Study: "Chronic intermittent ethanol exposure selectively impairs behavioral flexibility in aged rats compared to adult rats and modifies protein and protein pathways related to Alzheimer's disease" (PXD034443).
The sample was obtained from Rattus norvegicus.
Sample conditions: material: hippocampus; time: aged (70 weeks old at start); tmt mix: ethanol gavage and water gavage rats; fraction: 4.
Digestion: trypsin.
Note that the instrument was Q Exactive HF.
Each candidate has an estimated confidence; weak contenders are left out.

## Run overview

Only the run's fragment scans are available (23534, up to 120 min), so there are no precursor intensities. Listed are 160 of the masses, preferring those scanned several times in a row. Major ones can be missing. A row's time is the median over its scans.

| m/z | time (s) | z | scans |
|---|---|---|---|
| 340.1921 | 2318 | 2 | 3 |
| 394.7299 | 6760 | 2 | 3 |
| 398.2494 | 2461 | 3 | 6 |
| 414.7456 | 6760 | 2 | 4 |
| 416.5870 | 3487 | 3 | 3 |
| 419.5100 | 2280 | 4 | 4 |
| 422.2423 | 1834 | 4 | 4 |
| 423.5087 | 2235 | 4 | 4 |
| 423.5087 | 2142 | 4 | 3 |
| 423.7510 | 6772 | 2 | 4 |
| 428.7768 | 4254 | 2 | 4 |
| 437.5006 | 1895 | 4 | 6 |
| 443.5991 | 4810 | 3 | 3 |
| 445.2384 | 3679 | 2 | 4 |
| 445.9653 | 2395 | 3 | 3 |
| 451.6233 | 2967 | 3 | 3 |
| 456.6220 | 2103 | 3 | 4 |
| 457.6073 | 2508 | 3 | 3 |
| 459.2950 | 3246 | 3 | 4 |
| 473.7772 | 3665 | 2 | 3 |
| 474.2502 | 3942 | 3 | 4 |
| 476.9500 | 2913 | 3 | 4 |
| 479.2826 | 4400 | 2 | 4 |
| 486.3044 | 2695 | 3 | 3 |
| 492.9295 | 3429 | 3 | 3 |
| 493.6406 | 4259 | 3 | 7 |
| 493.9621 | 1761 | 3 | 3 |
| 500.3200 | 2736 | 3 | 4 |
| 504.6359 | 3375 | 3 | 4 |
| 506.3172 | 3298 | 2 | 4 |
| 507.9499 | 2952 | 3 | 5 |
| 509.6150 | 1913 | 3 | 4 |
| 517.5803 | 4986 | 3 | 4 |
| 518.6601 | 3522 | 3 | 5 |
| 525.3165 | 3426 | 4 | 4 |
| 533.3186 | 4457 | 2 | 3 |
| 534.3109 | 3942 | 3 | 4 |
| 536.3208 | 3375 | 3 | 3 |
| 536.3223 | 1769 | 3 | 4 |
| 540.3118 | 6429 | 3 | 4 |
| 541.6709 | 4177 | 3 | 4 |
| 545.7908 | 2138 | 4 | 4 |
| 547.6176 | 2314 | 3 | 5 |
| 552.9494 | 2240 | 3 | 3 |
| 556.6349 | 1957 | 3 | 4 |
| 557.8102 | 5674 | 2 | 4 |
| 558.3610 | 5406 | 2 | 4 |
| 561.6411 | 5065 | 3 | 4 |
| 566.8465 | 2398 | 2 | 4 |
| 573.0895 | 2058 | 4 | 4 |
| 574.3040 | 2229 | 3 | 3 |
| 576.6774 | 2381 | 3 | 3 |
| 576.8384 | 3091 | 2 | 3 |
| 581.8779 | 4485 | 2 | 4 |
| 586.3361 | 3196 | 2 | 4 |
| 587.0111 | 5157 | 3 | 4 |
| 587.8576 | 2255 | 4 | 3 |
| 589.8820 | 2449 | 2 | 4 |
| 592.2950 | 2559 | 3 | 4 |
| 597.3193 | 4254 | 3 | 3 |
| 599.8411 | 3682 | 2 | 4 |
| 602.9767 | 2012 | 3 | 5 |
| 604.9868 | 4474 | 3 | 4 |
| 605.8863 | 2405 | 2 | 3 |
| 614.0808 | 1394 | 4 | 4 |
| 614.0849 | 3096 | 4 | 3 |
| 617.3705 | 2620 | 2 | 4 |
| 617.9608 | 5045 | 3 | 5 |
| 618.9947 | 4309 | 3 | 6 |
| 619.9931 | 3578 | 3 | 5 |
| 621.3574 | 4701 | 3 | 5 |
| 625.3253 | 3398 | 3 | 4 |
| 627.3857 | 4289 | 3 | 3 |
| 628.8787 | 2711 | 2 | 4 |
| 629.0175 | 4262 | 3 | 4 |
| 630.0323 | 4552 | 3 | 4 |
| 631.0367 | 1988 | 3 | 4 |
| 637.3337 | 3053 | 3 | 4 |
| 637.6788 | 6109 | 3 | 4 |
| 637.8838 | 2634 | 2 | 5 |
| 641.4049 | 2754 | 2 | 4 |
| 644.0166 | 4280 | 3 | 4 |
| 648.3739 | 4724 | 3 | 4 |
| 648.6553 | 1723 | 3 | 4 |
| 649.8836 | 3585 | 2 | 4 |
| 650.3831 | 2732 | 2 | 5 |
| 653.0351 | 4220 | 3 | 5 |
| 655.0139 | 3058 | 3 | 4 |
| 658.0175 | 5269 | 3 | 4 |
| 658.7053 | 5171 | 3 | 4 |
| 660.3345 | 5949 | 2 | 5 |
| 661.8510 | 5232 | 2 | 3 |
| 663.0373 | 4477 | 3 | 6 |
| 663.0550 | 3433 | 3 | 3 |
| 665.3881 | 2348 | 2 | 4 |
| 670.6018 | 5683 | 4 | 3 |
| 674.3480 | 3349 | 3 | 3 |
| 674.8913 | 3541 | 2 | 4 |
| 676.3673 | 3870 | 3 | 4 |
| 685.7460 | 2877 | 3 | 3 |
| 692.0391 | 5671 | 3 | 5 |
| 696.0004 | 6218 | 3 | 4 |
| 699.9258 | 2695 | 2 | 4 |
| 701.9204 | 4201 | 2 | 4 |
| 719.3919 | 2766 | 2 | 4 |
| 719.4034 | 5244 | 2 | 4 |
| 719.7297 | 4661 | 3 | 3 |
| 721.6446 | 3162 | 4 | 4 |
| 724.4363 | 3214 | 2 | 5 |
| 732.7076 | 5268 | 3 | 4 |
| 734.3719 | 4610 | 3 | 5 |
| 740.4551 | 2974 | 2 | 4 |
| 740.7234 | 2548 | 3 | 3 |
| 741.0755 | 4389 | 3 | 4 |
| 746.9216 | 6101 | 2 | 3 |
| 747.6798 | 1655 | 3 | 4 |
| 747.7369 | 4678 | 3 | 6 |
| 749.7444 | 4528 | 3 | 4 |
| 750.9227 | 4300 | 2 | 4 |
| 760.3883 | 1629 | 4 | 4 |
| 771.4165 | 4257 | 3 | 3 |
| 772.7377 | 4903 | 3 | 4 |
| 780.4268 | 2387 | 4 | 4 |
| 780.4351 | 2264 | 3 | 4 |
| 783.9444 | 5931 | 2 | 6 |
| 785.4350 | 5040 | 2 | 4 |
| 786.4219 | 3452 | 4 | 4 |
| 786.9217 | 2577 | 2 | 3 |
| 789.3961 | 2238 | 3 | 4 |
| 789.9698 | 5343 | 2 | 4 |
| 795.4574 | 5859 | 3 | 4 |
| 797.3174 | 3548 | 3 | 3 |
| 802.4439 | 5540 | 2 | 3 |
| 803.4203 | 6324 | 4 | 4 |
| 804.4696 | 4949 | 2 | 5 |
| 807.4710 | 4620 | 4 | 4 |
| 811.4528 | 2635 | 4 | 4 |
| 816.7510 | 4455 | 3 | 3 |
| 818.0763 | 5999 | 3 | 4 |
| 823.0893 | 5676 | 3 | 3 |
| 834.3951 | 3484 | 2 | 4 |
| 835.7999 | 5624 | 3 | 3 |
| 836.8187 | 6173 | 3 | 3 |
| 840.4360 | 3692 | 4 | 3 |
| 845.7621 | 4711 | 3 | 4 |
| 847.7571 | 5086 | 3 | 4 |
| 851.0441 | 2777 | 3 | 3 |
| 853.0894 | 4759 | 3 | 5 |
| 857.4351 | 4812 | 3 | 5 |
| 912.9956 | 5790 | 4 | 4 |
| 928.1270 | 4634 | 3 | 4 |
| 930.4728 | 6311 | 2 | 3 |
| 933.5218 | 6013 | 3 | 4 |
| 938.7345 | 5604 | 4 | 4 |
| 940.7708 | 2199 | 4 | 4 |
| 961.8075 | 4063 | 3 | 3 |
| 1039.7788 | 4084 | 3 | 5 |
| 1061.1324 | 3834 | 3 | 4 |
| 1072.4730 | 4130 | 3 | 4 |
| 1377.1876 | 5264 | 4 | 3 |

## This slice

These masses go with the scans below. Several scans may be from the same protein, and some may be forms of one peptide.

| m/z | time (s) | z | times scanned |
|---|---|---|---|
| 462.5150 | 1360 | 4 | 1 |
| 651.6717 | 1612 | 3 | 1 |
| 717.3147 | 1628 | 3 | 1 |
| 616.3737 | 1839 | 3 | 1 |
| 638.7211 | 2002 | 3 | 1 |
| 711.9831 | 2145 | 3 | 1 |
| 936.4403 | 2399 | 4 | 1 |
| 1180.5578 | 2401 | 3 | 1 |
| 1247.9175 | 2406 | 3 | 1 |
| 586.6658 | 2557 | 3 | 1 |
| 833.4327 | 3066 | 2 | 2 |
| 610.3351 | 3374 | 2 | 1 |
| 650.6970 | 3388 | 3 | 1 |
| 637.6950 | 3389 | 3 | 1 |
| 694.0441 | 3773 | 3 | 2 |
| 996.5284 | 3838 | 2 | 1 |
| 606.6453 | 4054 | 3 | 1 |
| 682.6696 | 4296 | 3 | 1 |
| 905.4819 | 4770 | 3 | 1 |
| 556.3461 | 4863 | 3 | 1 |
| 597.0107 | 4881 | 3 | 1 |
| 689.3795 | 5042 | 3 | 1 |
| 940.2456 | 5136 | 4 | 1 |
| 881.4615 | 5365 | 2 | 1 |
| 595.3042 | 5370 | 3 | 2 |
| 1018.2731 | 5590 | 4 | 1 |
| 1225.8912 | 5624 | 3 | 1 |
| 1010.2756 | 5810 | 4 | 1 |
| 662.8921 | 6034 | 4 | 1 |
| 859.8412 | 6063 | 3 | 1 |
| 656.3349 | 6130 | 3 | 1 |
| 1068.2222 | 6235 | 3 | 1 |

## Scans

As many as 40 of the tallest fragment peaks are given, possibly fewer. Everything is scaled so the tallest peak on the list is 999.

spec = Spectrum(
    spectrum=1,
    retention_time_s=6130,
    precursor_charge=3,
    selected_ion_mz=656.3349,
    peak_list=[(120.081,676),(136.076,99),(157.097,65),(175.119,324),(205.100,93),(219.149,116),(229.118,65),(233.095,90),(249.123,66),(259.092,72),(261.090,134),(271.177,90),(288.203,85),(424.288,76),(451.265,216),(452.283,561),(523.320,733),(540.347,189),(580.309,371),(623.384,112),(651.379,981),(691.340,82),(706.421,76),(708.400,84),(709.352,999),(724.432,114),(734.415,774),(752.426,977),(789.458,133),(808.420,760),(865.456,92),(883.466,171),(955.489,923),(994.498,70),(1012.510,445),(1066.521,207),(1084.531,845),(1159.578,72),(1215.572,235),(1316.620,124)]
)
Best candidate: [TMTpro]-FAQTMEFVEEYLR (confidence 0.99)
Interpreted peaks: 120.081 [imm F], 136.076 [imm Y], 175.119 [y1], 205.100 [internal TM-28], 229.118 [internal VE], 233.095 [internal TM], 259.092 [internal EE], 261.090 [internal ME], 271.177 [y2-17], 288.203 [y2], 424.288 [a1], 451.265 [y3], 452.283 [b1], 523.320 [b2], 580.309 [y4], 623.384 [a3], 651.379 [b3], 691.340 [y5-18], 709.352 [y5], 724.432 [a4], 734.415 [b4-18], 752.426 [b4], 808.420 [y6], 865.456 [b5-18], 883.466 [b5], 955.489 [y7], 994.498 [b6-18], 1012.510 [b6], 1066.521 [y8-18], 1084.531 [y8], 1159.578 [b7], 1215.572 [y9], 1316.620 [y10]

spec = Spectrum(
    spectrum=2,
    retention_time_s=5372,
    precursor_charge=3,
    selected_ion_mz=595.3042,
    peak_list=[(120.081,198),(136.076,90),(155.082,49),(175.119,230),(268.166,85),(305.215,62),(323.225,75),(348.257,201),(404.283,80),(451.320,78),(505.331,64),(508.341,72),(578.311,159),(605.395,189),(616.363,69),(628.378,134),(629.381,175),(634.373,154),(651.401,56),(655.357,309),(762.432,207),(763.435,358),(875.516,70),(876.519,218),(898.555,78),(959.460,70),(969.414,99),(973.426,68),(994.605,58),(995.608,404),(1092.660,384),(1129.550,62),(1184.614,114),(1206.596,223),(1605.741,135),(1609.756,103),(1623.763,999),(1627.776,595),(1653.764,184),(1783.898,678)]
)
Best candidate: no reliable match

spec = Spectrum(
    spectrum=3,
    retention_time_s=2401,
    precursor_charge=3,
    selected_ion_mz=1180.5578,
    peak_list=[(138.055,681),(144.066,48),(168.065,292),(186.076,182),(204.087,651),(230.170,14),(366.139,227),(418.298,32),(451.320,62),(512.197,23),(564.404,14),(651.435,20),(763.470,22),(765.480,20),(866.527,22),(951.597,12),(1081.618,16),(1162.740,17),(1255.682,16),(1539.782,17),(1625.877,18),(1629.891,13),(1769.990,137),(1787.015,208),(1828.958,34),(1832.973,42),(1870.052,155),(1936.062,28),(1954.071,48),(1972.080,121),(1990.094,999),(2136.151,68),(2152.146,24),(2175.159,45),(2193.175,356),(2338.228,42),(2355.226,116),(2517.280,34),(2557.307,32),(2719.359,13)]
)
Best candidate: [TMTpro]-LNSSSQTNSLK[TMTpro], glycosylated (about 1753 Da of glycan, composition uncertain) (confidence 0.90)
Interpreted peaks: 138.055 [HexNAc fragment], 144.066 [HexNAc fragment], 168.065 [HexNAc-2H2O], 186.076 [HexNAc-H2O], 204.087 [HexNAc], 366.139 [HexHexNAc], 418.298 [b1], 451.320 [y1], 512.197 [HexHexNAcFuc], 564.404 [y2], 651.435 [y3], 765.480 [y4], 866.527 [y5], 1081.618 [y7], 1255.682 [y9], 1787.015 [Y0], 1990.094 [Y1], 2136.151 [Y1+Fuc], 2193.175 [Y2], 2355.226 [Y3], 2517.280 [Y4]

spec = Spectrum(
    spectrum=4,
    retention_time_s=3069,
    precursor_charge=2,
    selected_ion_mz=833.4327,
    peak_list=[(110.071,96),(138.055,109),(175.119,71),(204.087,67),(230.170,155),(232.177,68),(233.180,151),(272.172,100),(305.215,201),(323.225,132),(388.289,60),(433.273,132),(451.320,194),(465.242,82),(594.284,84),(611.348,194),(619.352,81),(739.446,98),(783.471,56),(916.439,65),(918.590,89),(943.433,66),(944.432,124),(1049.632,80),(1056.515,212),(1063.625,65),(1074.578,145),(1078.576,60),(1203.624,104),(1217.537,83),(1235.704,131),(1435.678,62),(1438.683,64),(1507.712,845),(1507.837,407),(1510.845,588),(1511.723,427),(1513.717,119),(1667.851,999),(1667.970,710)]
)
Best candidate: [TMTpro]-C[Carbamidomethyl]ESGGFIC[Carbamidomethyl]K[TMTpro] (confidence 0.90)
Interpreted peaks: 305.215 [tag ion], 451.320 [y1], 465.242 [b1], 594.284 [b2], 611.348 [y2]

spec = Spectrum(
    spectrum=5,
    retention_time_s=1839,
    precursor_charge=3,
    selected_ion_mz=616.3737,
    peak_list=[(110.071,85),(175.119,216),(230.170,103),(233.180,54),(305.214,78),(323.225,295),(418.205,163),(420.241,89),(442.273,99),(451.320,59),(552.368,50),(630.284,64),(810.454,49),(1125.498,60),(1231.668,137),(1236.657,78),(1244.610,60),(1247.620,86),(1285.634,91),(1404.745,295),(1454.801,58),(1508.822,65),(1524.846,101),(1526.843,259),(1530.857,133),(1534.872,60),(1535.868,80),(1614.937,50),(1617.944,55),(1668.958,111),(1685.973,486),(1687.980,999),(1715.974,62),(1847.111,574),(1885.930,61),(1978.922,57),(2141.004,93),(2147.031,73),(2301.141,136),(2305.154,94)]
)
Best candidate: [TMTpro]-NSVK[TMTpro]EETK[TMTpro] (confidence 0.90)
Interpreted peaks: 305.214 [tag ion], 451.320 [y1], 552.368 [y2], 810.454 [y4], 1847.111 [precursor]

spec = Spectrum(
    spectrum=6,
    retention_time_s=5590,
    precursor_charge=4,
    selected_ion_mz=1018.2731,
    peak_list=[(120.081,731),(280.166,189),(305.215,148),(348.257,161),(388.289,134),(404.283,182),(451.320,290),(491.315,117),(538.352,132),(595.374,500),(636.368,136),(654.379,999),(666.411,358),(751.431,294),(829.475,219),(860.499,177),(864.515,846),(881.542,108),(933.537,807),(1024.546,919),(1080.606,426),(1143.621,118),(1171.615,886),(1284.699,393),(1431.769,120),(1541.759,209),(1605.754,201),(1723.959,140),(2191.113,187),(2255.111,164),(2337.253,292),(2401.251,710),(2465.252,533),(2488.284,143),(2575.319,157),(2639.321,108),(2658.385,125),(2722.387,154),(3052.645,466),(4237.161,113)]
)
Best candidate: [TMTpro]-VSYPLC[Carbamidomethyl]FIFSSPLGC[Carbamidomethyl]K[TMTpro]PEQQM[Oxidation]M[Oxidation]YAGSK[TMTpro] (confidence 0.99)
Interpreted peaks: 120.081 [imm F], 305.215 [tag ion], 404.283 [b1], 451.320 [y1], 491.315 [b2], 538.352 [y2], 595.374 [y3], 636.368 [b3-18], 654.379 [b3], 666.411 [y4], 751.431 [b4], 829.475 [y5], 860.499 [internal PLGC[Carbamidomethyl]K[TMTpro]], 864.515 [b5], 1024.546 [b6], 1143.621 [a7], 1171.615 [b7], 1284.699 [b8], 1431.769 [b9], 1541.759 [y11-64], 1605.754 [y11], 2191.113 [y14-64], 2255.111 [y14], 2401.251 [y16-64], 2465.252 [y16], 2488.284 [y17-64], 2575.319 [y18-64], 2639.321 [y18], 2722.387 [y19-64]

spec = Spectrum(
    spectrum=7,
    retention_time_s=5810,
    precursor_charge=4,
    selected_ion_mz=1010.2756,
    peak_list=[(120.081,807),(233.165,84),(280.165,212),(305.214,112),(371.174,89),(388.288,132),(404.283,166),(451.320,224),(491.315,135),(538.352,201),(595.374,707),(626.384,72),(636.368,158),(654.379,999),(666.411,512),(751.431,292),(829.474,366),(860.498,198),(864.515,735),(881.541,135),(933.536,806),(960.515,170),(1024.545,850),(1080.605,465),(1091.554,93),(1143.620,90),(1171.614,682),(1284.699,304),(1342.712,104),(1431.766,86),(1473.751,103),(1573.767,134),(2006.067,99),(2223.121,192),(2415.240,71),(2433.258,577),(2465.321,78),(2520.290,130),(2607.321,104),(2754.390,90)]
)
Against scan 6, the neutral mass is about 31.99 Da lighter. Shared peaks include scan 6's b7, b8, b9, y1, y2, y3, y4 and y5. Shifted by that mass: scan 6's y11 to 1573.767, y14 to 2223.121, y16 to 2433.258, y18 to 2607.321.
Best candidate: [TMTpro]-VSYPLC[Carbamidomethyl]FIFSSPLGC[Carbamidomethyl]K[TMTpro]PEQQMMYAGSK[TMTpro] (confidence 0.99)
Interpreted peaks: 120.081 [imm F], 305.214 [tag ion], 371.174 [internal PLC[Carbamidomethyl]], 404.283 [b1], 451.320 [y1], 491.315 [b2], 538.352 [y2], 595.374 [y3], 626.384 [a3], 636.368 [b3-18], 654.379 [b3], 666.411 [y4], 751.431 [b4], 829.474 [y5], 860.498 [internal PLGC[Carbamidomethyl]K[TMTpro]], 864.515 [b5], 960.515 [y6], 1024.545 [b6], 1091.554 [y7], 1143.620 [a7], 1171.614 [b7], 1284.699 [b8], 1431.766 [b9], 1573.767 [y11], 2006.067 [y12], 2223.121 [y14], 2415.240 [y16-18], 2433.258 [y16], 2465.321 [b16], 2520.290 [y17], 2607.321 [y18], 2754.390 [y19]

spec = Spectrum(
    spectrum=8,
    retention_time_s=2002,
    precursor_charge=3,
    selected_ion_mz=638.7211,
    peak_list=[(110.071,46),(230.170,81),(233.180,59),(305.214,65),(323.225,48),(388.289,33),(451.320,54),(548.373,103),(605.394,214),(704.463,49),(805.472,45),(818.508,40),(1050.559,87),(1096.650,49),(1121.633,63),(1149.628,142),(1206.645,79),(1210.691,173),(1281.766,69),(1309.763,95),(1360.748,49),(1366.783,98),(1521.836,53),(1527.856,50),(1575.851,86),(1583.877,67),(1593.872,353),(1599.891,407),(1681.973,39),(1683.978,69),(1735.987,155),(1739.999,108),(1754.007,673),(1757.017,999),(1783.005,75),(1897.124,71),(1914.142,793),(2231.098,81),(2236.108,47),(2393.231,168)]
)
Best candidate: [TMTpro]-TEK[TMTpro]ENVGPK[TMTpro] (confidence 0.90)
Interpreted peaks: 305.214 [tag ion], 451.320 [y1], 548.373 [y2], 605.394 [y3], 704.463 [y4], 818.508 [y5], 1096.650 [b4], 1210.691 [b5], 1281.766 [a6], 1309.763 [b6], 1366.783 [b7], 1914.142 [precursor]

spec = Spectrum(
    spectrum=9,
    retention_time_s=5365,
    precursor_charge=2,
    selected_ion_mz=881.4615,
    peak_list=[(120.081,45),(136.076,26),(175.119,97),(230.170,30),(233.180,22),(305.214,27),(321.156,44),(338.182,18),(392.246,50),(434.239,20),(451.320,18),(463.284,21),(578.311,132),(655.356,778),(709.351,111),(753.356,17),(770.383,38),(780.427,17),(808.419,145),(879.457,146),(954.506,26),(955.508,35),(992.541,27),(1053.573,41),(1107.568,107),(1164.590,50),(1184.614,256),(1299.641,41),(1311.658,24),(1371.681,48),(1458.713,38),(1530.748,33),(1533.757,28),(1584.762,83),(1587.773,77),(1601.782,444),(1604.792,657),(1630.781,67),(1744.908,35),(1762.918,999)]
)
Best candidate: [TMTpro]-SADMVALDGFLYR (confidence 0.99)
Interpreted peaks: 120.081 [imm F], 136.076 [imm Y], 175.119 [y1], 305.214 [tag ion], 321.156 [y2-17], 338.182 [y2], 392.246 [b1], 434.239 [y3-17], 463.284 [b2], 578.311 [b3], 655.356 [y5], 709.351 [b4], 753.356 [y6-17], 770.383 [y6], 780.427 [a5], 808.419 [b5], 879.457 [b6], 954.506 [y8], 992.541 [b7], 1053.573 [y9], 1107.568 [b8], 1164.590 [b9], 1184.614 [y10], 1299.641 [y11], 1311.658 [b10]

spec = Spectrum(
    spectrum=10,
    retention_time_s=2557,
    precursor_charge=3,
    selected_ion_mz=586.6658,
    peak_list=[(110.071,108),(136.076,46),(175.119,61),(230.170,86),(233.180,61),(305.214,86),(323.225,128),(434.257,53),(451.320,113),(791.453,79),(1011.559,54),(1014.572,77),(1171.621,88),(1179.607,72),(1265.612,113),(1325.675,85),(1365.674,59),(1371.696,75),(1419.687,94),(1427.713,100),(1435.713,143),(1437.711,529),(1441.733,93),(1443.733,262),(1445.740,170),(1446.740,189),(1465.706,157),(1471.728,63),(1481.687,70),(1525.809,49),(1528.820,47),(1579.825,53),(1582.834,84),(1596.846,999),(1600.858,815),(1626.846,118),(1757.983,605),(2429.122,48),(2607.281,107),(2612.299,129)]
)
Best candidate: no reliable match

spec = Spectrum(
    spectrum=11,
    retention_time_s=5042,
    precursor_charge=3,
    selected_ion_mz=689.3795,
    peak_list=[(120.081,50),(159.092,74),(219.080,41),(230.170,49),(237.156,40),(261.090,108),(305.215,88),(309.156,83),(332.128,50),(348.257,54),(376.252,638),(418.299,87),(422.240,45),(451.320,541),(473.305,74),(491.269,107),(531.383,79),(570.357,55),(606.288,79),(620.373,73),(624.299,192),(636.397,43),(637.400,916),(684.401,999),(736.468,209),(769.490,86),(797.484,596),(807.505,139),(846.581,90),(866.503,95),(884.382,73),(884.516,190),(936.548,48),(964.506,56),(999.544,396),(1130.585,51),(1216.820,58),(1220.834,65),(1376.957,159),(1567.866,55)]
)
Best candidate: [TMTpro]-APPNISDMEAVWK[TMTpro] (confidence 0.99)
Interpreted peaks: 159.092 [imm W], 261.090 [internal ME], 305.215 [tag ion], 309.156 [internal PPN], 332.128 [internal MEA], 348.257 [a1], 376.252 [b1], 422.240 [internal PPNI], 451.320 [y1], 473.305 [b2], 570.357 [b3], 620.373 [y2-17], 624.299 [internal PPNISD], 637.400 [y2], 684.401 [b4], 736.468 [y3], 769.490 [a5], 797.484 [b5], 807.505 [y4], 866.503 [b6-18], 884.516 [b6], 936.548 [y5], 999.544 [b7], 1130.585 [b8]

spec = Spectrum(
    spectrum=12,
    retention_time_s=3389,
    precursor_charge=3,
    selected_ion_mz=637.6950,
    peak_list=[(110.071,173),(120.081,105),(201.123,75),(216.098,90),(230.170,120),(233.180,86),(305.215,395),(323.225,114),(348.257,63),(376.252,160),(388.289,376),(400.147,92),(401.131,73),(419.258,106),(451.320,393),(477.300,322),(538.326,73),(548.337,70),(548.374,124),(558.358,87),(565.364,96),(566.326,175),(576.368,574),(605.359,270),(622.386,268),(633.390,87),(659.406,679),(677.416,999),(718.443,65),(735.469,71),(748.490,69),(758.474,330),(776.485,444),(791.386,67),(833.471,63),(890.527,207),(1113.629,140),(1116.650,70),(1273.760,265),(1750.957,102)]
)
Best candidate: not identified

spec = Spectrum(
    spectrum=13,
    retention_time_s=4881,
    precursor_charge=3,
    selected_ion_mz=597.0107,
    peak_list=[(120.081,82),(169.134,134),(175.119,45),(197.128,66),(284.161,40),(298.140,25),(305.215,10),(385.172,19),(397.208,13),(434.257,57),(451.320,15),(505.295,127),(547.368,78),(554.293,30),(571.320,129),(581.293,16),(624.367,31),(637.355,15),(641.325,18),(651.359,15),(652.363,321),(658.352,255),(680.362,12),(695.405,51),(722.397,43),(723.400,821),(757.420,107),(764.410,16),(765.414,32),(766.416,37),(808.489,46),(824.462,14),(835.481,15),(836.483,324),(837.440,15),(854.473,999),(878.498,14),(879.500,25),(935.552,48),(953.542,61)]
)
Best candidate: [TMTpro]-EAFAIVPVSPAEVR (confidence 0.99)
Interpreted peaks: 120.081 [imm F], 169.134 [internal VP-28], 175.119 [y1], 197.128 [internal VP], 284.161 [internal PVS], 298.140 [internal PAE], 305.215 [tag ion], 385.172 [internal SPAE], 397.208 [internal PAEV], 434.257 [b1], 505.295 [b2], 554.293 [y5-17], 571.320 [y5], 581.293 [internal PVSPAE], 624.367 [a3], 641.325 [y6-17], 652.363 [b3], 658.352 [y6], 695.405 [a4], 723.400 [b4], 757.420 [y7], 808.489 [a5], 836.483 [b5], 837.440 [y8-17], 854.473 [y8], 935.552 [b6], 953.542 [y9]

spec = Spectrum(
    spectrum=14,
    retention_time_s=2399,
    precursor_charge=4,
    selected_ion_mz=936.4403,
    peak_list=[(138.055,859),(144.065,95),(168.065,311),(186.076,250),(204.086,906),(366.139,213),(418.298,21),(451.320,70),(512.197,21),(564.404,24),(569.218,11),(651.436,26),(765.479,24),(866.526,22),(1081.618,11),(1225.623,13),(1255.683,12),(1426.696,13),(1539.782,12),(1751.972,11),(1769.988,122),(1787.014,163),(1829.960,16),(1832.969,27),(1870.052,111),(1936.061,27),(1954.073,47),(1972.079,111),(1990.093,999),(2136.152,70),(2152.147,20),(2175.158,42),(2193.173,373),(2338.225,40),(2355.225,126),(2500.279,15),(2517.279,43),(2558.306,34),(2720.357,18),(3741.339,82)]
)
Best candidate: [TMTpro]-LNSSSQTNSLK[TMTpro] carrying about 1956 Da of N-glycan of unsettled composition (confidence 0.90)
Interpreted peaks: 138.055 [HexNAc fragment], 144.065 [HexNAc fragment], 168.065 [HexNAc-2H2O], 186.076 [HexNAc-H2O], 204.086 [HexNAc], 366.139 [HexHexNAc], 418.298 [b1], 451.320 [y1], 512.197 [HexHexNAcFuc], 564.404 [y2], 651.436 [y3], 765.479 [y4], 866.526 [y5], 1081.618 [y7], 1255.683 [y9], 1787.014 [Y0], 1990.093 [Y1], 2136.152 [Y1+Fuc], 2193.173 [Y2], 2355.225 [Y3], 2517.279 [Y4]

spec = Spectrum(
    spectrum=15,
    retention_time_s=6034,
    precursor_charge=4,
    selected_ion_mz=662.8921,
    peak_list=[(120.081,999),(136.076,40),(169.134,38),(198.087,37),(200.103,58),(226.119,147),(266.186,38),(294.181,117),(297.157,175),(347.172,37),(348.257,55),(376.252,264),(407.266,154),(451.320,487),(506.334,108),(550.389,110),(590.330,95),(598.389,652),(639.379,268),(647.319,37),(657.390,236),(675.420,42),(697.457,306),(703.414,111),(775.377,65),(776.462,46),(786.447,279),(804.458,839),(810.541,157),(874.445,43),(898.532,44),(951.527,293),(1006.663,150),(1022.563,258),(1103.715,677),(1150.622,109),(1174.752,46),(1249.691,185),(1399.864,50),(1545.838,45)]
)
Best candidate: [TMTpro]-APPSFFAQVPQAPPVLVFK[TMTpro] (confidence 0.99)
Interpreted peaks: 120.081 [imm F], 200.103 [internal AQ], 226.119 [internal PQ], 294.181 [internal PPV], 297.157 [internal PQA], 347.172 [internal FAQ], 348.257 [a1], 376.252 [b1], 407.266 [internal PPVL], 451.320 [y1], 506.334 [internal PPVLV], 590.330 [internal PQAPPV], 598.389 [y2], 639.379 [b4-18], 647.319 [internal PPSFFA], 657.390 [b4], 697.457 [y3], 776.462 [a5], 786.447 [b5-18], 804.458 [b5], 810.541 [y4], 951.527 [b6], 1006.663 [y6], 1022.563 [b7], 1103.715 [y7], 1150.622 [b8], 1174.752 [y8], 1249.691 [b9], 1399.864 [y10], 1545.838 [b12]

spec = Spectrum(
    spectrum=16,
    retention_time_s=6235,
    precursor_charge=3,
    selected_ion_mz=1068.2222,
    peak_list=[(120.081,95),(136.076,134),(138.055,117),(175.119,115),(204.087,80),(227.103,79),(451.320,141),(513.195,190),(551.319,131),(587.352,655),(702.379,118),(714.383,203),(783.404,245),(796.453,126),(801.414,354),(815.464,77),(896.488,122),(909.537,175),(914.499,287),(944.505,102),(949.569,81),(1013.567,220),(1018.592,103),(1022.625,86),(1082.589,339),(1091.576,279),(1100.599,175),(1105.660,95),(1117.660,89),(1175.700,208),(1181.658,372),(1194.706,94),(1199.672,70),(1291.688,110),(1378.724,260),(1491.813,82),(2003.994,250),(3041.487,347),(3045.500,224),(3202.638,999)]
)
Best candidate: [TMTpro]-M[Oxidation]VYSLVSVPEGNDISSIFELDPTTLR (confidence 0.99)
Interpreted peaks: 120.081 [imm F], 136.076 [imm Y], 175.119 [y1], 227.103 [internal PE], 513.195 [internal PEGND], 551.319 [b2], 587.352 [y5], 702.379 [y6], 714.383 [b3], 783.404 [b4-18], 801.414 [b4], 815.464 [y7], 896.488 [b5-18], 914.499 [b5], 944.505 [y8], 949.569 [b6-64], 1013.567 [b6], 1082.589 [b7-18], 1091.576 [y9], 1100.599 [b7], 1181.658 [b8-18], 1199.672 [b8], 1291.688 [y11], 1378.724 [y12], 1491.813 [y13], 2003.994 [y18], 3202.638 [precursor]

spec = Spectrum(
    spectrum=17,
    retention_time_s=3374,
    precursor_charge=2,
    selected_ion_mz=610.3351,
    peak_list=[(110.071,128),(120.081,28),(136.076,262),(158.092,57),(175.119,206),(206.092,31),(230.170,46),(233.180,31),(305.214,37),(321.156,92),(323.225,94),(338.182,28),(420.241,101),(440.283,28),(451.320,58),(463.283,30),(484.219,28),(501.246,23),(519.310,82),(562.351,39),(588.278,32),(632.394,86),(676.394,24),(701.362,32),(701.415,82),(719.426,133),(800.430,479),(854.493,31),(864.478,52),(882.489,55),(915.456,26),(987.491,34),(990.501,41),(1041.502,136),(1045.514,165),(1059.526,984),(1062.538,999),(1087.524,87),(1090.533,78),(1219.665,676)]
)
Best candidate: [TMTpro]-DVLSYYR (confidence 0.99)
Interpreted peaks: 136.076 [imm Y], 158.092 [y1-17], 175.119 [y1], 305.214 [tag ion], 321.156 [y2-17], 338.182 [y2], 420.241 [b1], 484.219 [y3-17], 501.246 [y3], 519.310 [b2], 588.278 [y4], 632.394 [b3], 701.362 [y5], 701.415 [b4-18], 719.426 [b4], 800.430 [y6], 854.493 [a5], 864.478 [b5-18], 882.489 [b5], 1219.665 [precursor]

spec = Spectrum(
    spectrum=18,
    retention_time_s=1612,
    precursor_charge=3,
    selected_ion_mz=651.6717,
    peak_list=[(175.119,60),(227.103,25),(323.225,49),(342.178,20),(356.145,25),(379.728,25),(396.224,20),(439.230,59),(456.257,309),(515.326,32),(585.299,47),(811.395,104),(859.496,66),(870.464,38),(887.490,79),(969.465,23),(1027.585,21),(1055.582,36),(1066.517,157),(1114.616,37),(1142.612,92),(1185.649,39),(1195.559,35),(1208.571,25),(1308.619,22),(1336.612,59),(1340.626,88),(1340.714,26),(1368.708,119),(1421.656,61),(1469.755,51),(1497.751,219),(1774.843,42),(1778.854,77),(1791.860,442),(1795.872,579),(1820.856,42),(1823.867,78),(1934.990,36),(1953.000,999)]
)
Best candidate: [TMTpro]-ARPEEPASPEEPPSR (confidence 0.99)
Interpreted peaks: 175.119 [y1], 342.178 [y3-17], 356.145 [internal PEE], 379.728 [b4^2], 439.230 [y4-17], 456.257 [y4], 515.326 [b2-17], 585.299 [y5], 811.395 [y7], 859.496 [a5], 870.464 [b5-17], 887.490 [b5], 969.465 [y9], 1027.585 [a7], 1055.582 [b7], 1066.517 [y10], 1114.616 [a8], 1142.612 [b8], 1195.559 [y11], 1340.714 [a10], 1368.708 [b10], 1421.656 [y13], 1469.755 [a11], 1497.751 [b11], 1953.000 [precursor]

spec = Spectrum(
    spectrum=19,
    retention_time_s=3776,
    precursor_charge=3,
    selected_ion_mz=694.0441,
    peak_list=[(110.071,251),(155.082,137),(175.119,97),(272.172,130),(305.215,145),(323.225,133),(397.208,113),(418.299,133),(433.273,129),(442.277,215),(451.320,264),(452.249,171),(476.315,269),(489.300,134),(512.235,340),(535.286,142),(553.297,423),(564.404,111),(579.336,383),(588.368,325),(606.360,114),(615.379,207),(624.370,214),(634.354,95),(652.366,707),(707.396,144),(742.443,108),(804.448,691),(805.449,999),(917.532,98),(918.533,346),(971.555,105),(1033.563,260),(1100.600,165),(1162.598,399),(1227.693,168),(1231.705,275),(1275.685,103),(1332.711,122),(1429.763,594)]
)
Best candidate: [TMTpro]-M[Oxidation]TVPGLEDLPQHGLPR (confidence 0.99)
Interpreted peaks: 110.071 [imm H], 175.119 [y1], 272.172 [y2], 305.215 [tag ion], 397.208 [internal PGLE], 442.277 [y4], 452.249 [b1], 489.300 [b2-64], 512.235 [internal PGLED], 535.286 [b2-18], 553.297 [b2], 579.336 [y5], 588.368 [b3-64], 624.370 [a3], 634.354 [b3-18], 652.366 [b3], 707.396 [y6], 742.443 [b5-64], 804.448 [y7], 917.532 [y8]

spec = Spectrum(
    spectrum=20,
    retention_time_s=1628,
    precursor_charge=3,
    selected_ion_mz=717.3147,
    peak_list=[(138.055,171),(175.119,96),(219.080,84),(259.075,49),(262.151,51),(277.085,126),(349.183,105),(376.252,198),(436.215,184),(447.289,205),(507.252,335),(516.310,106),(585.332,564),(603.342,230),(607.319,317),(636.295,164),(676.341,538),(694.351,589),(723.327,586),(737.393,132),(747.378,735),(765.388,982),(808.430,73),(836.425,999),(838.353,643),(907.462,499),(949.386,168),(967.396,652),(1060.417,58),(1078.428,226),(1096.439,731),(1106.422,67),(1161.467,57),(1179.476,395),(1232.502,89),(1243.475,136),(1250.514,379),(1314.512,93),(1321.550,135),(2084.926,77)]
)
Best candidate: [TMTpro]-AAC[Carbamidomethyl]SAAAM[Oxidation]EEDSEASSSR (confidence 0.99)
Interpreted peaks: 175.119 [y1], 219.080 [internal AM[Oxidation]], 259.075 [internal M[Oxidation]E-18], 262.151 [y2], 277.085 [internal M[Oxidation]E], 349.183 [y3], 376.252 [b1], 436.215 [y4], 447.289 [b2], 507.252 [y5], 607.319 [b3], 636.295 [y6], 676.341 [b4-18], 694.351 [b4], 723.327 [y7], 737.393 [a5], 747.378 [b5-18], 765.388 [b5], 808.430 [a6], 836.425 [b6], 838.353 [y8], 907.462 [b7], 949.386 [y9-18], 967.396 [y9], 1078.428 [y10-18], 1096.439 [y10], 1179.476 [y11-64], 1243.475 [y11], 1250.514 [y12-64], 1314.512 [y12], 1321.550 [y13-64]

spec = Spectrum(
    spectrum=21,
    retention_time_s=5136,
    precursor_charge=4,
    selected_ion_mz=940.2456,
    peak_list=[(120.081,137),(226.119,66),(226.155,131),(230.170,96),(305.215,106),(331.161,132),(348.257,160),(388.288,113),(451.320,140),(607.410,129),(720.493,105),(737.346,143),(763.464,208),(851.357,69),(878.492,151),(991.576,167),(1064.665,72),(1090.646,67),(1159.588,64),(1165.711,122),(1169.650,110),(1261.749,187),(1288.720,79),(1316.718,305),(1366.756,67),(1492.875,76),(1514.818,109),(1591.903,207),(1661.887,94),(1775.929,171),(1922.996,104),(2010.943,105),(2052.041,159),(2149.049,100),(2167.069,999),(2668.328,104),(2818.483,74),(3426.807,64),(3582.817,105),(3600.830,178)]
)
Best candidate: GEMDK[TMTpro]FPTFNFEDPK[TMTpro]FEVLDK[TMTpro]PQS (confidence 0.90)
Interpreted peaks: 120.081 [imm F], 305.215 [tag ion], 331.161 [y3], 763.464 [y4], 878.492 [y5], 991.576 [y6], 1090.646 [y7], 1366.756 [y9], 2668.328 [b17]

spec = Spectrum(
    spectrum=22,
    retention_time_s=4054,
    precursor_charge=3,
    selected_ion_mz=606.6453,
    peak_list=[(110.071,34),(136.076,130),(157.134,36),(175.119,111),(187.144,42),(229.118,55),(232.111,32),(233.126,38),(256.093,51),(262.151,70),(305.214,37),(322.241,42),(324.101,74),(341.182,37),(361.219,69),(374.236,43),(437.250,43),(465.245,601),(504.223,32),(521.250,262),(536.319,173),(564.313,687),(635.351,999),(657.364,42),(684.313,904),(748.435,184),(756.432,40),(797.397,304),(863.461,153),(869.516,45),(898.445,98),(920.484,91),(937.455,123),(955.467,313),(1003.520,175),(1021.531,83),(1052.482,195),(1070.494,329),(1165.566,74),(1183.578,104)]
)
Best candidate: [TMTpro]-C[Carbamidomethyl]VALDGTIYC[Carbamidomethyl]VSR (confidence 0.99)
Interpreted peaks: 136.076 [imm Y], 175.119 [y1], 229.118 [internal LD], 262.151 [y2], 305.214 [tag ion], 324.101 [internal YC[Carbamidomethyl]], 361.219 [y3], 437.250 [a1], 465.245 [b1], 504.223 [y4-17], 521.250 [y4], 536.319 [a2], 564.313 [b2], 635.351 [b3], 684.313 [y5], 748.435 [b4], 797.397 [y6], 863.461 [b5], 898.445 [y7], 920.484 [b6], 937.455 [y8-18], 955.467 [y8], 1003.520 [b7-18], 1021.531 [b7], 1052.482 [y9-18], 1070.494 [y9], 1165.566 [y10-18], 1183.578 [y10]

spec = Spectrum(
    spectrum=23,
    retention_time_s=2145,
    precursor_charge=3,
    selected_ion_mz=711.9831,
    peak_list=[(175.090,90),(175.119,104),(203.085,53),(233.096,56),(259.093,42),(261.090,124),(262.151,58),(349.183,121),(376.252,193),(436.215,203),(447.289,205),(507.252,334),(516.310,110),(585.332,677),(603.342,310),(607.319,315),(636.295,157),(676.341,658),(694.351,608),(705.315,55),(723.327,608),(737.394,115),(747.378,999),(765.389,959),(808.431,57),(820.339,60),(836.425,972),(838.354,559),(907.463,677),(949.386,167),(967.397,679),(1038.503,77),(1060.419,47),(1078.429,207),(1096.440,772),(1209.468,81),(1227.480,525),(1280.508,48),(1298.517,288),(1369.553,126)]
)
Relative to scan 20, the neutral mass is about 15.99 Da lighter. Recurring here: scan 20's y3, y4, y5, y6, y7, y8, y9 and y10. Shifted by that mass: that scan's y11 to 1227.480, y12 to 1298.517.
Best candidate: [TMTpro]-AAC[Carbamidomethyl]SAAAMEEDSEASSSR (confidence 0.99)
Interpreted peaks: 175.090 [internal AM-28], 175.119 [y1], 203.085 [internal AM], 233.096 [internal ME-28], 259.093 [internal EE], 261.090 [internal ME], 262.151 [y2], 349.183 [y3], 376.252 [b1], 436.215 [y4], 447.289 [b2], 507.252 [y5], 607.319 [b3], 636.295 [y6], 676.341 [b4-18], 694.351 [b4], 705.315 [y7-18], 723.327 [y7], 737.394 [a5], 747.378 [b5-18], 765.389 [b5], 808.431 [a6], 820.339 [y8-18], 836.425 [b6], 838.354 [y8], 907.463 [b7], 949.386 [y9-18], 967.397 [y9], 1038.503 [b8], 1078.429 [y10-18], 1096.440 [y10], 1209.468 [y11-18], 1227.480 [y11], 1280.508 [y12-18], 1298.517 [y12], 1369.553 [y13]

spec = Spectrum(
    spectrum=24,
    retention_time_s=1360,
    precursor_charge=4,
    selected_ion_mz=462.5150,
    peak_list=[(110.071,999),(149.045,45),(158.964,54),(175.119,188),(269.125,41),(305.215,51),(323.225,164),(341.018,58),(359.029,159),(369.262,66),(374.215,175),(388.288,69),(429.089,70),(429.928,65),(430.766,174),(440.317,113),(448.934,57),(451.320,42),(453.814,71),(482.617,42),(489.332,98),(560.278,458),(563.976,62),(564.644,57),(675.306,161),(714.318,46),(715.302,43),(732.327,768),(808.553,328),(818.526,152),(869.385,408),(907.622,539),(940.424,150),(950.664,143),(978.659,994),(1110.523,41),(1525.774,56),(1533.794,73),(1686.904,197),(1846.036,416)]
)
Best candidate: [TMTpro]-K[TMTpro]AVAHGDGEAQR (confidence 0.99)
Interpreted peaks: 110.071 [imm H], 175.119 [y1], 305.215 [tag ion], 369.262 [b1^2], 374.215 [y3], 429.928 [b7^3], 448.934 [b8^3], 560.278 [y5], 675.306 [y6], 714.318 [y7-18], 715.302 [y7-17], 732.327 [y7], 808.553 [b2], 869.385 [y8], 907.622 [b3], 940.424 [y9], 950.664 [a4], 978.659 [b4], 1110.523 [y11]

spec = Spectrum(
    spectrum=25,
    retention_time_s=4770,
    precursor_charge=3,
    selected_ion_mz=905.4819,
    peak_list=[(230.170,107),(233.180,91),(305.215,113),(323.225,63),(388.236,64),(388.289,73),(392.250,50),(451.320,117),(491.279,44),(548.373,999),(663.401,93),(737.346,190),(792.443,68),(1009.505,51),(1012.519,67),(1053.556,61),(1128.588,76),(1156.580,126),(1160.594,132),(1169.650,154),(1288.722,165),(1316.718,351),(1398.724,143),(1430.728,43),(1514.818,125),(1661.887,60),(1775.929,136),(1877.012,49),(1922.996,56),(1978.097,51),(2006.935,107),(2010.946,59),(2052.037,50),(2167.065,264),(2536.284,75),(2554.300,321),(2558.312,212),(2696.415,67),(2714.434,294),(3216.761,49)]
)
Best candidate: [TMTpro]-GEMDK[TMTpro]FPTFNFEDPK[TMTpro] (confidence 0.99)
Interpreted peaks: 305.215 [tag ion], 451.320 [y1], 491.279 [b2], 548.373 [y2], 663.401 [y3], 737.346 [b4], 792.443 [y4], 1053.556 [y6], 1169.650 [b5], 1288.722 [a6], 1316.718 [b6], 1398.724 [y9], 1514.818 [b8], 1661.887 [b9], 1775.929 [b10], 1922.996 [b11], 1978.097 [y11], 2052.037 [b12], 2167.065 [b13], 2714.434 [precursor]

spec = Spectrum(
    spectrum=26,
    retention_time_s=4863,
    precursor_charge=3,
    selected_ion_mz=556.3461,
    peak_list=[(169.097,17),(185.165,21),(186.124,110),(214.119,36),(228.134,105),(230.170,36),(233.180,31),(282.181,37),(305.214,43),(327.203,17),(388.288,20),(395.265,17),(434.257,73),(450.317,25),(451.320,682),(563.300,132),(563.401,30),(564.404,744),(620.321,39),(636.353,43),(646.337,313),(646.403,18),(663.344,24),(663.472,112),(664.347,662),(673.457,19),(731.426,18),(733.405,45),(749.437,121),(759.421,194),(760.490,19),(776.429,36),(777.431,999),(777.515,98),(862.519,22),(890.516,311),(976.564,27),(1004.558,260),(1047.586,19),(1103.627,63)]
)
Best candidate: [TMTpro]-EETLLNVIK[TMTpro] (confidence 0.99)
Interpreted peaks: 186.124 [internal NV-28], 214.119 [internal NV], 228.134 [internal LN], 305.214 [tag ion], 327.203 [internal LNV], 434.257 [b1], 451.320 [y1], 563.300 [b2], 564.404 [y2], 636.353 [a3], 646.337 [b3-18], 663.472 [y3], 664.347 [b3], 749.437 [a4], 759.421 [b4-18], 760.490 [y4-17], 777.431 [b4], 777.515 [y4], 862.519 [a5], 890.516 [b5], 976.564 [a6], 1004.558 [b6], 1103.627 [b7]

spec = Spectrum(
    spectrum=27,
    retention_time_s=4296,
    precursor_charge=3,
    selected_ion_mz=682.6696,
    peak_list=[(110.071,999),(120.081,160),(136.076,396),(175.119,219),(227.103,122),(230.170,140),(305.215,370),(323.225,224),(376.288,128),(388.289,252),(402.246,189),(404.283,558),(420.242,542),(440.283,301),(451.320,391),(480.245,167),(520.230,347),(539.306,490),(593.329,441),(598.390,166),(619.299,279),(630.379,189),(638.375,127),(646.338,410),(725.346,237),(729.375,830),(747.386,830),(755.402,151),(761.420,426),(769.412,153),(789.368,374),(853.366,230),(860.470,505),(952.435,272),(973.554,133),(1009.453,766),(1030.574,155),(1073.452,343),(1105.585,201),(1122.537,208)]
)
Best candidate: [TMTpro]-DPETLLGYSM[Oxidation]VGC[Carbamidomethyl]QR (confidence 0.99)
Interpreted peaks: 136.076 [imm Y], 175.119 [y1], 305.215 [tag ion], 420.242 [b1], 520.230 [y4], 619.299 [y5], 646.338 [b3], 729.375 [b4-18], 747.386 [b4], 789.368 [y7-64], 853.366 [y7], 860.470 [b5], 952.435 [y8-64], 973.554 [b6], 1009.453 [y9-64], 1030.574 [b7], 1073.452 [y9], 1122.537 [y10-64]

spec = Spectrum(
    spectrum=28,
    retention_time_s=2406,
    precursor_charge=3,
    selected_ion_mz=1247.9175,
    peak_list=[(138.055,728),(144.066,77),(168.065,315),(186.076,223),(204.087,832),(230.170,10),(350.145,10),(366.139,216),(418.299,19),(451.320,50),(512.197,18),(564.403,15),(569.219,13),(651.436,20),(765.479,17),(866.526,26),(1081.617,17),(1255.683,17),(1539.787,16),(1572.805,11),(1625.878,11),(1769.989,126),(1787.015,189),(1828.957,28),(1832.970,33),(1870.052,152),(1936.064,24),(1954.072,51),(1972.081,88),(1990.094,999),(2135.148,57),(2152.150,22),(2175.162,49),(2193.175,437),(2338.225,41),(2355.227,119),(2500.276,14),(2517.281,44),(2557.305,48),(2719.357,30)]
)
Best candidate: [TMTpro]-LNSSSQTNSLK[TMTpro] carrying about 1955 Da of N-glycan of unsettled composition (confidence 0.90)
Interpreted peaks: 138.055 [HexNAc fragment], 144.066 [HexNAc fragment], 168.065 [HexNAc-2H2O], 186.076 [HexNAc-H2O], 204.087 [HexNAc], 366.139 [HexHexNAc], 418.299 [b1], 451.320 [y1], 564.403 [y2], 651.436 [y3], 765.479 [y4], 866.526 [y5], 1081.617 [y7], 1255.683 [y9], 1787.015 [Y0], 1990.094 [Y1], 2193.175 [Y2], 2355.227 [Y3], 2517.281 [Y4]

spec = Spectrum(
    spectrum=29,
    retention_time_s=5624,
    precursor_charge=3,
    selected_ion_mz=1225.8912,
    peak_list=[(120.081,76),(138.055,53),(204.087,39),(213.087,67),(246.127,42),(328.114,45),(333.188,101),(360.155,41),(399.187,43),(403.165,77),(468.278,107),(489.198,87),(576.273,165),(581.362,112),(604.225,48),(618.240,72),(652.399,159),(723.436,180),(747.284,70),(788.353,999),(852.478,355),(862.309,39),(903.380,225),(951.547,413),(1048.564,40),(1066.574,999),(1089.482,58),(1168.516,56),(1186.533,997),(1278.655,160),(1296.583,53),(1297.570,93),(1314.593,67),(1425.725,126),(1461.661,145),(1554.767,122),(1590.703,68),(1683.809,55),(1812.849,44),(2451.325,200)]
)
Best candidate: [TMTpro]-YLAAEVDPDFEEEC[Carbamidomethyl]LEFQPSVDPDQDASR (confidence 0.99)
Interpreted peaks: 120.081 [imm F], 213.087 [internal DP], 328.114 [internal DPD], 333.188 [y3], 360.155 [internal PDF], 399.187 [internal PSVD], 403.165 [internal EC[Carbamidomethyl]L], 468.278 [b1], 489.198 [internal PDFE], 576.273 [y5], 581.362 [b2], 618.240 [internal PDFEE], 652.399 [b3], 723.436 [b4], 747.284 [internal PDFEEE], 788.353 [y7], 852.478 [b5], 903.380 [y8], 951.547 [b6], 1048.564 [b7-18], 1066.574 [b7], 1089.482 [y10], 1168.516 [y11-18], 1186.533 [y11], 1278.655 [b9], 1296.583 [y12-18], 1297.570 [y12-17], 1314.593 [y12], 1425.725 [b10], 1461.661 [y13], 1554.767 [b11], 1590.703 [y14], 1683.809 [b12], 1812.849 [b13]

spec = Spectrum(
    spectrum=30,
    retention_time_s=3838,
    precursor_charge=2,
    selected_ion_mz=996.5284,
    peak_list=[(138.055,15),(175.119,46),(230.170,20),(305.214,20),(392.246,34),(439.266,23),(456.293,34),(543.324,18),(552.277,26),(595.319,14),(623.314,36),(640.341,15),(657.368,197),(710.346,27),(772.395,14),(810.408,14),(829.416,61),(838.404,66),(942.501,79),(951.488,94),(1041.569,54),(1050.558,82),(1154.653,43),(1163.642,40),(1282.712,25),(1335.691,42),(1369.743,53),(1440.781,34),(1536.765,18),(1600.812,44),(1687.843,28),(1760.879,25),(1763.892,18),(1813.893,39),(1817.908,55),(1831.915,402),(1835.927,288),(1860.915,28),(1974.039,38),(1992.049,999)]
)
Best candidate: [TMTpro]-SC[Carbamidomethyl]ASQLVLGDNSPALR (confidence 0.99)
Interpreted peaks: 175.119 [y1], 305.214 [tag ion], 392.246 [b1], 439.266 [y4-17], 456.293 [y4], 543.324 [y5], 552.277 [b2], 595.319 [a3], 623.314 [b3], 640.341 [y6-17], 657.368 [y6], 710.346 [b4], 772.395 [y7], 810.408 [a5], 829.416 [y8], 838.404 [b5], 942.501 [y9], 951.488 [b6], 1041.569 [y10], 1050.558 [b7], 1154.653 [y11], 1163.642 [b8], 1282.712 [y12], 1335.691 [b10], 1369.743 [y13], 1440.781 [y14], 1536.765 [b12], 1600.812 [y15], 1992.049 [precursor]

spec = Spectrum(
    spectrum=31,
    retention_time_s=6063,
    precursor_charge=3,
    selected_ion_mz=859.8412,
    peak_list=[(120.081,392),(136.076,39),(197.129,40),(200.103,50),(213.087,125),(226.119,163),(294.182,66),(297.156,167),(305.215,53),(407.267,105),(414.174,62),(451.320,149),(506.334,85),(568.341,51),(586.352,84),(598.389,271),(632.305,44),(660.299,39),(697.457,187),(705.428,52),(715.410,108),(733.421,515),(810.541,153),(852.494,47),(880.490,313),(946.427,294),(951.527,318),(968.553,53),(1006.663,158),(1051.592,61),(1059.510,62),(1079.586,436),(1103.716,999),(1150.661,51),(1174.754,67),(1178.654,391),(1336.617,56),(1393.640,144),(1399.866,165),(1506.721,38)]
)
Against scan 15, this peptide measures about 71.04 Da lighter. Shared peaks include that scan's y1, y2, y3, y4, y6, y7, y8 and y10. Moved by the same mass: that scan's b4 to 586.352 (b3 here), b5 to 733.421 (b4 here), b6 to 880.490 (b5 here), b7 to 951.527 (b6 here), b8 to 1079.586 (b7 here).
Best candidate: [TMTpro]-PPSFFAQVPQAPPVLVFK[TMTpro] (confidence 0.99)
Interpreted peaks: 120.081 [imm F], 197.129 [internal VP], 200.103 [internal AQ], 226.119 [internal PQ], 294.182 [internal PPV], 297.156 [internal PQA], 305.215 [tag ion], 407.267 [internal PPVL], 451.320 [y1], 506.334 [internal PPVLV], 568.341 [b3-18], 586.352 [b3], 598.389 [y2], 697.457 [y3], 705.428 [a4], 715.410 [b4-18], 733.421 [b4], 810.541 [y4], 852.494 [a5], 880.490 [b5], 951.527 [b6], 1006.663 [y6], 1051.592 [a7], 1079.586 [b7], 1103.716 [y7], 1150.661 [a8], 1174.754 [y8], 1178.654 [b8], 1399.866 [y10]

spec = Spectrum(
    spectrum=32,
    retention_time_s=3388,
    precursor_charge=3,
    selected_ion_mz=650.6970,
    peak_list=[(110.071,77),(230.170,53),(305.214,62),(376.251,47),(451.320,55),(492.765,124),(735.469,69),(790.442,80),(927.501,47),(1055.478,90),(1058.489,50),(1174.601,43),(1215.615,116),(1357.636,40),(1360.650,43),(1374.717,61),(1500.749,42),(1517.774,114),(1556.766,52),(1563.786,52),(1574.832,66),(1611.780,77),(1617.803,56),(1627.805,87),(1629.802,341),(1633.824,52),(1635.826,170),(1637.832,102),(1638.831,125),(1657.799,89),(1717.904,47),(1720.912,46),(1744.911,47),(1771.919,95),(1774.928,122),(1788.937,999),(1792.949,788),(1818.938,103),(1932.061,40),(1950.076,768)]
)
Best candidate: [TMTpro]-ATVTVNTSDLGNK[TMTpro] with a sodium ion in place of a proton (+21.982 Da) (unlocalised) (confidence 0.40)
Interpreted peaks: 305.214 [tag ion], 376.251 [b1], 451.320 [y1], 735.469 [y4], 1174.601 [y8], 1215.615 [b9], 1374.717 [y10], 1574.832 [y12], 1950.076 [precursor]

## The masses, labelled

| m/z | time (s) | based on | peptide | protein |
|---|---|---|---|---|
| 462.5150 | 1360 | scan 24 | [TMTpro]-K[TMTpro]AVAHGDGEAQR | Fasn |
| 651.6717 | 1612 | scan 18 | [TMTpro]-ARPEEPASPEEPPSR | Kbtbd11 |
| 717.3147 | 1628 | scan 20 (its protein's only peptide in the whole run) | [TMTpro]-AAC[Carbamidomethyl]SAAAM[Oxidation]EEDSEASSSR | Ube3a (rests on one peptide) |
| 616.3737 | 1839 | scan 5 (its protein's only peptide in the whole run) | [TMTpro]-NSVK[TMTpro]EETK[TMTpro] | Hspa14 (rests on one peptide) |
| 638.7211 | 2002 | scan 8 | [TMTpro]-TEK[TMTpro]ENVGPK[TMTpro] | RragB |
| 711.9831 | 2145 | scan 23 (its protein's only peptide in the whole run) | [TMTpro]-AAC[Carbamidomethyl]SAAAMEEDSEASSSR | Ube3a (rests on one peptide) |
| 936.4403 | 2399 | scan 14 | [TMTpro]-LNSSSQTNSLK[TMTpro], glycosylated (about 1956 Da of glycan, composition uncertain) | Nptx1 |
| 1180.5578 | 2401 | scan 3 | [TMTpro]-LNSSSQTNSLK[TMTpro] with an N-glycan of about 1753 Da, composition not settled | Nptx1 |
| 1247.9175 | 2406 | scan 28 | [TMTpro]-LNSSSQTNSLK[TMTpro] with an N-glycan of about 1955 Da, composition not settled | Nptx1 |
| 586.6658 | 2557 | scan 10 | not assigned | - |
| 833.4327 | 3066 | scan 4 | [TMTpro]-C[Carbamidomethyl]ESGGFIC[Carbamidomethyl]K[TMTpro] | Itpr1 |
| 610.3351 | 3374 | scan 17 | [TMTpro]-DVLSYYR | Itpr1 |
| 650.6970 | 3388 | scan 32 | [TMTpro]-ATVTVNTSDLGNK[TMTpro] with a sodium ion in place of a proton (+21.982 Da) (unlocalised) (only a guess) | Itpr1, if the peptide is right |
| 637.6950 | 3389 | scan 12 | not assigned | - |
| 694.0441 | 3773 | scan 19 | [TMTpro]-M[Oxidation]TVPGLEDLPQHGLPR | Fasn |
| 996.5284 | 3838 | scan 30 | [TMTpro]-SC[Carbamidomethyl]ASQLVLGDNSPALR | Got1 |
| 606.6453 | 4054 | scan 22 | [TMTpro]-C[Carbamidomethyl]VALDGTIYC[Carbamidomethyl]VSR | Kbtbd11 |
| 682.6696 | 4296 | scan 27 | [TMTpro]-DPETLLGYSM[Oxidation]VGC[Carbamidomethyl]QR | Fasn |
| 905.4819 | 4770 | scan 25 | [TMTpro]-GEMDK[TMTpro]FPTFNFEDPK[TMTpro] | Atp5pf |
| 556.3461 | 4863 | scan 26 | [TMTpro]-EETLLNVIK[TMTpro] | Itpr1 (or a close relative) |
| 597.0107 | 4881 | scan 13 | [TMTpro]-EAFAIVPVSPAEVR | Itpr1 |
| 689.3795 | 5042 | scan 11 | [TMTpro]-APPNISDMEAVWK[TMTpro] | Vapa |
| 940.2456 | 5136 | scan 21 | GEMDK[TMTpro]FPTFNFEDPK[TMTpro]FEVLDK[TMTpro]PQS | Atp5pf |
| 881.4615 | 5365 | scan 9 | [TMTpro]-SADMVALDGFLYR | Kbtbd11 |
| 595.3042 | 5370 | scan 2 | not assigned | - |
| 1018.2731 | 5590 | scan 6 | [TMTpro]-VSYPLC[Carbamidomethyl]FIFSSPLGC[Carbamidomethyl]K[TMTpro]PEQQM[Oxidation]M[Oxidation]YAGSK[TMTpro] | Gmfb |
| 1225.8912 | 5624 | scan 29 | [TMTpro]-YLAAEVDPDFEEEC[Carbamidomethyl]LEFQPSVDPDQDASR | Itpr1 |
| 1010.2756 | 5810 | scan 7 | [TMTpro]-VSYPLC[Carbamidomethyl]FIFSSPLGC[Carbamidomethyl]K[TMTpro]PEQQMMYAGSK[TMTpro] | Gmfb |
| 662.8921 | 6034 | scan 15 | [TMTpro]-APPSFFAQVPQAPPVLVFK[TMTpro] | Got1 |
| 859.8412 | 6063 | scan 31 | [TMTpro]-PPSFFAQVPQAPPVLVFK[TMTpro] | Got1 |
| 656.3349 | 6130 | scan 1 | [TMTpro]-FAQTMEFVEEYLR | Itpr1 |
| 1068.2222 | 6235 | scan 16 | [TMTpro]-M[Oxidation]VYSLVSVPEGNDISSIFELDPTTLR | Itpr1 |

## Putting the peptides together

- Scans 1, 4, 13, 16, 17, 26 and 29: 7 peptides of Inositol 1,4,5-trisphosphate-gated calcium channel ITPR1 (Itpr1, P29994). These scans cover residues 313-341, 351-376, 428-441, 728-734, 833-845, 1647-1655 and 2424-2432 of its 2750 residues. 1 of the peptides could also come from a close relative. Scan 32 may belong here too.
- Scans 9, 18 and 22: 3 peptides of Kelch repeat and BTB domain containing 11 (Kbtbd11, D4A5J1). These scans cover residues 100-114, 498-510 and 563-575 of its 633 residues.
- Scans 15, 30 and 31: 3 peptides of Aspartate aminotransferase, cytoplasmic (Got1, P13221). These scans cover residues 2-20 and 82-97 of its 413 residues.
- Scans 19, 24 and 27: 3 peptides of Fatty acid synthase (Fasn, P12785). These scans cover residues 123-137, 1160-1175 and 2109-2120 of its 2505 residues.
- Scans 21 and 25: 2 peptides of ATP synthase peripheral stalk subunit F6, mitochondrial (Atp5pf, P21571). These scans cover residues 85-108 of its 108 residues.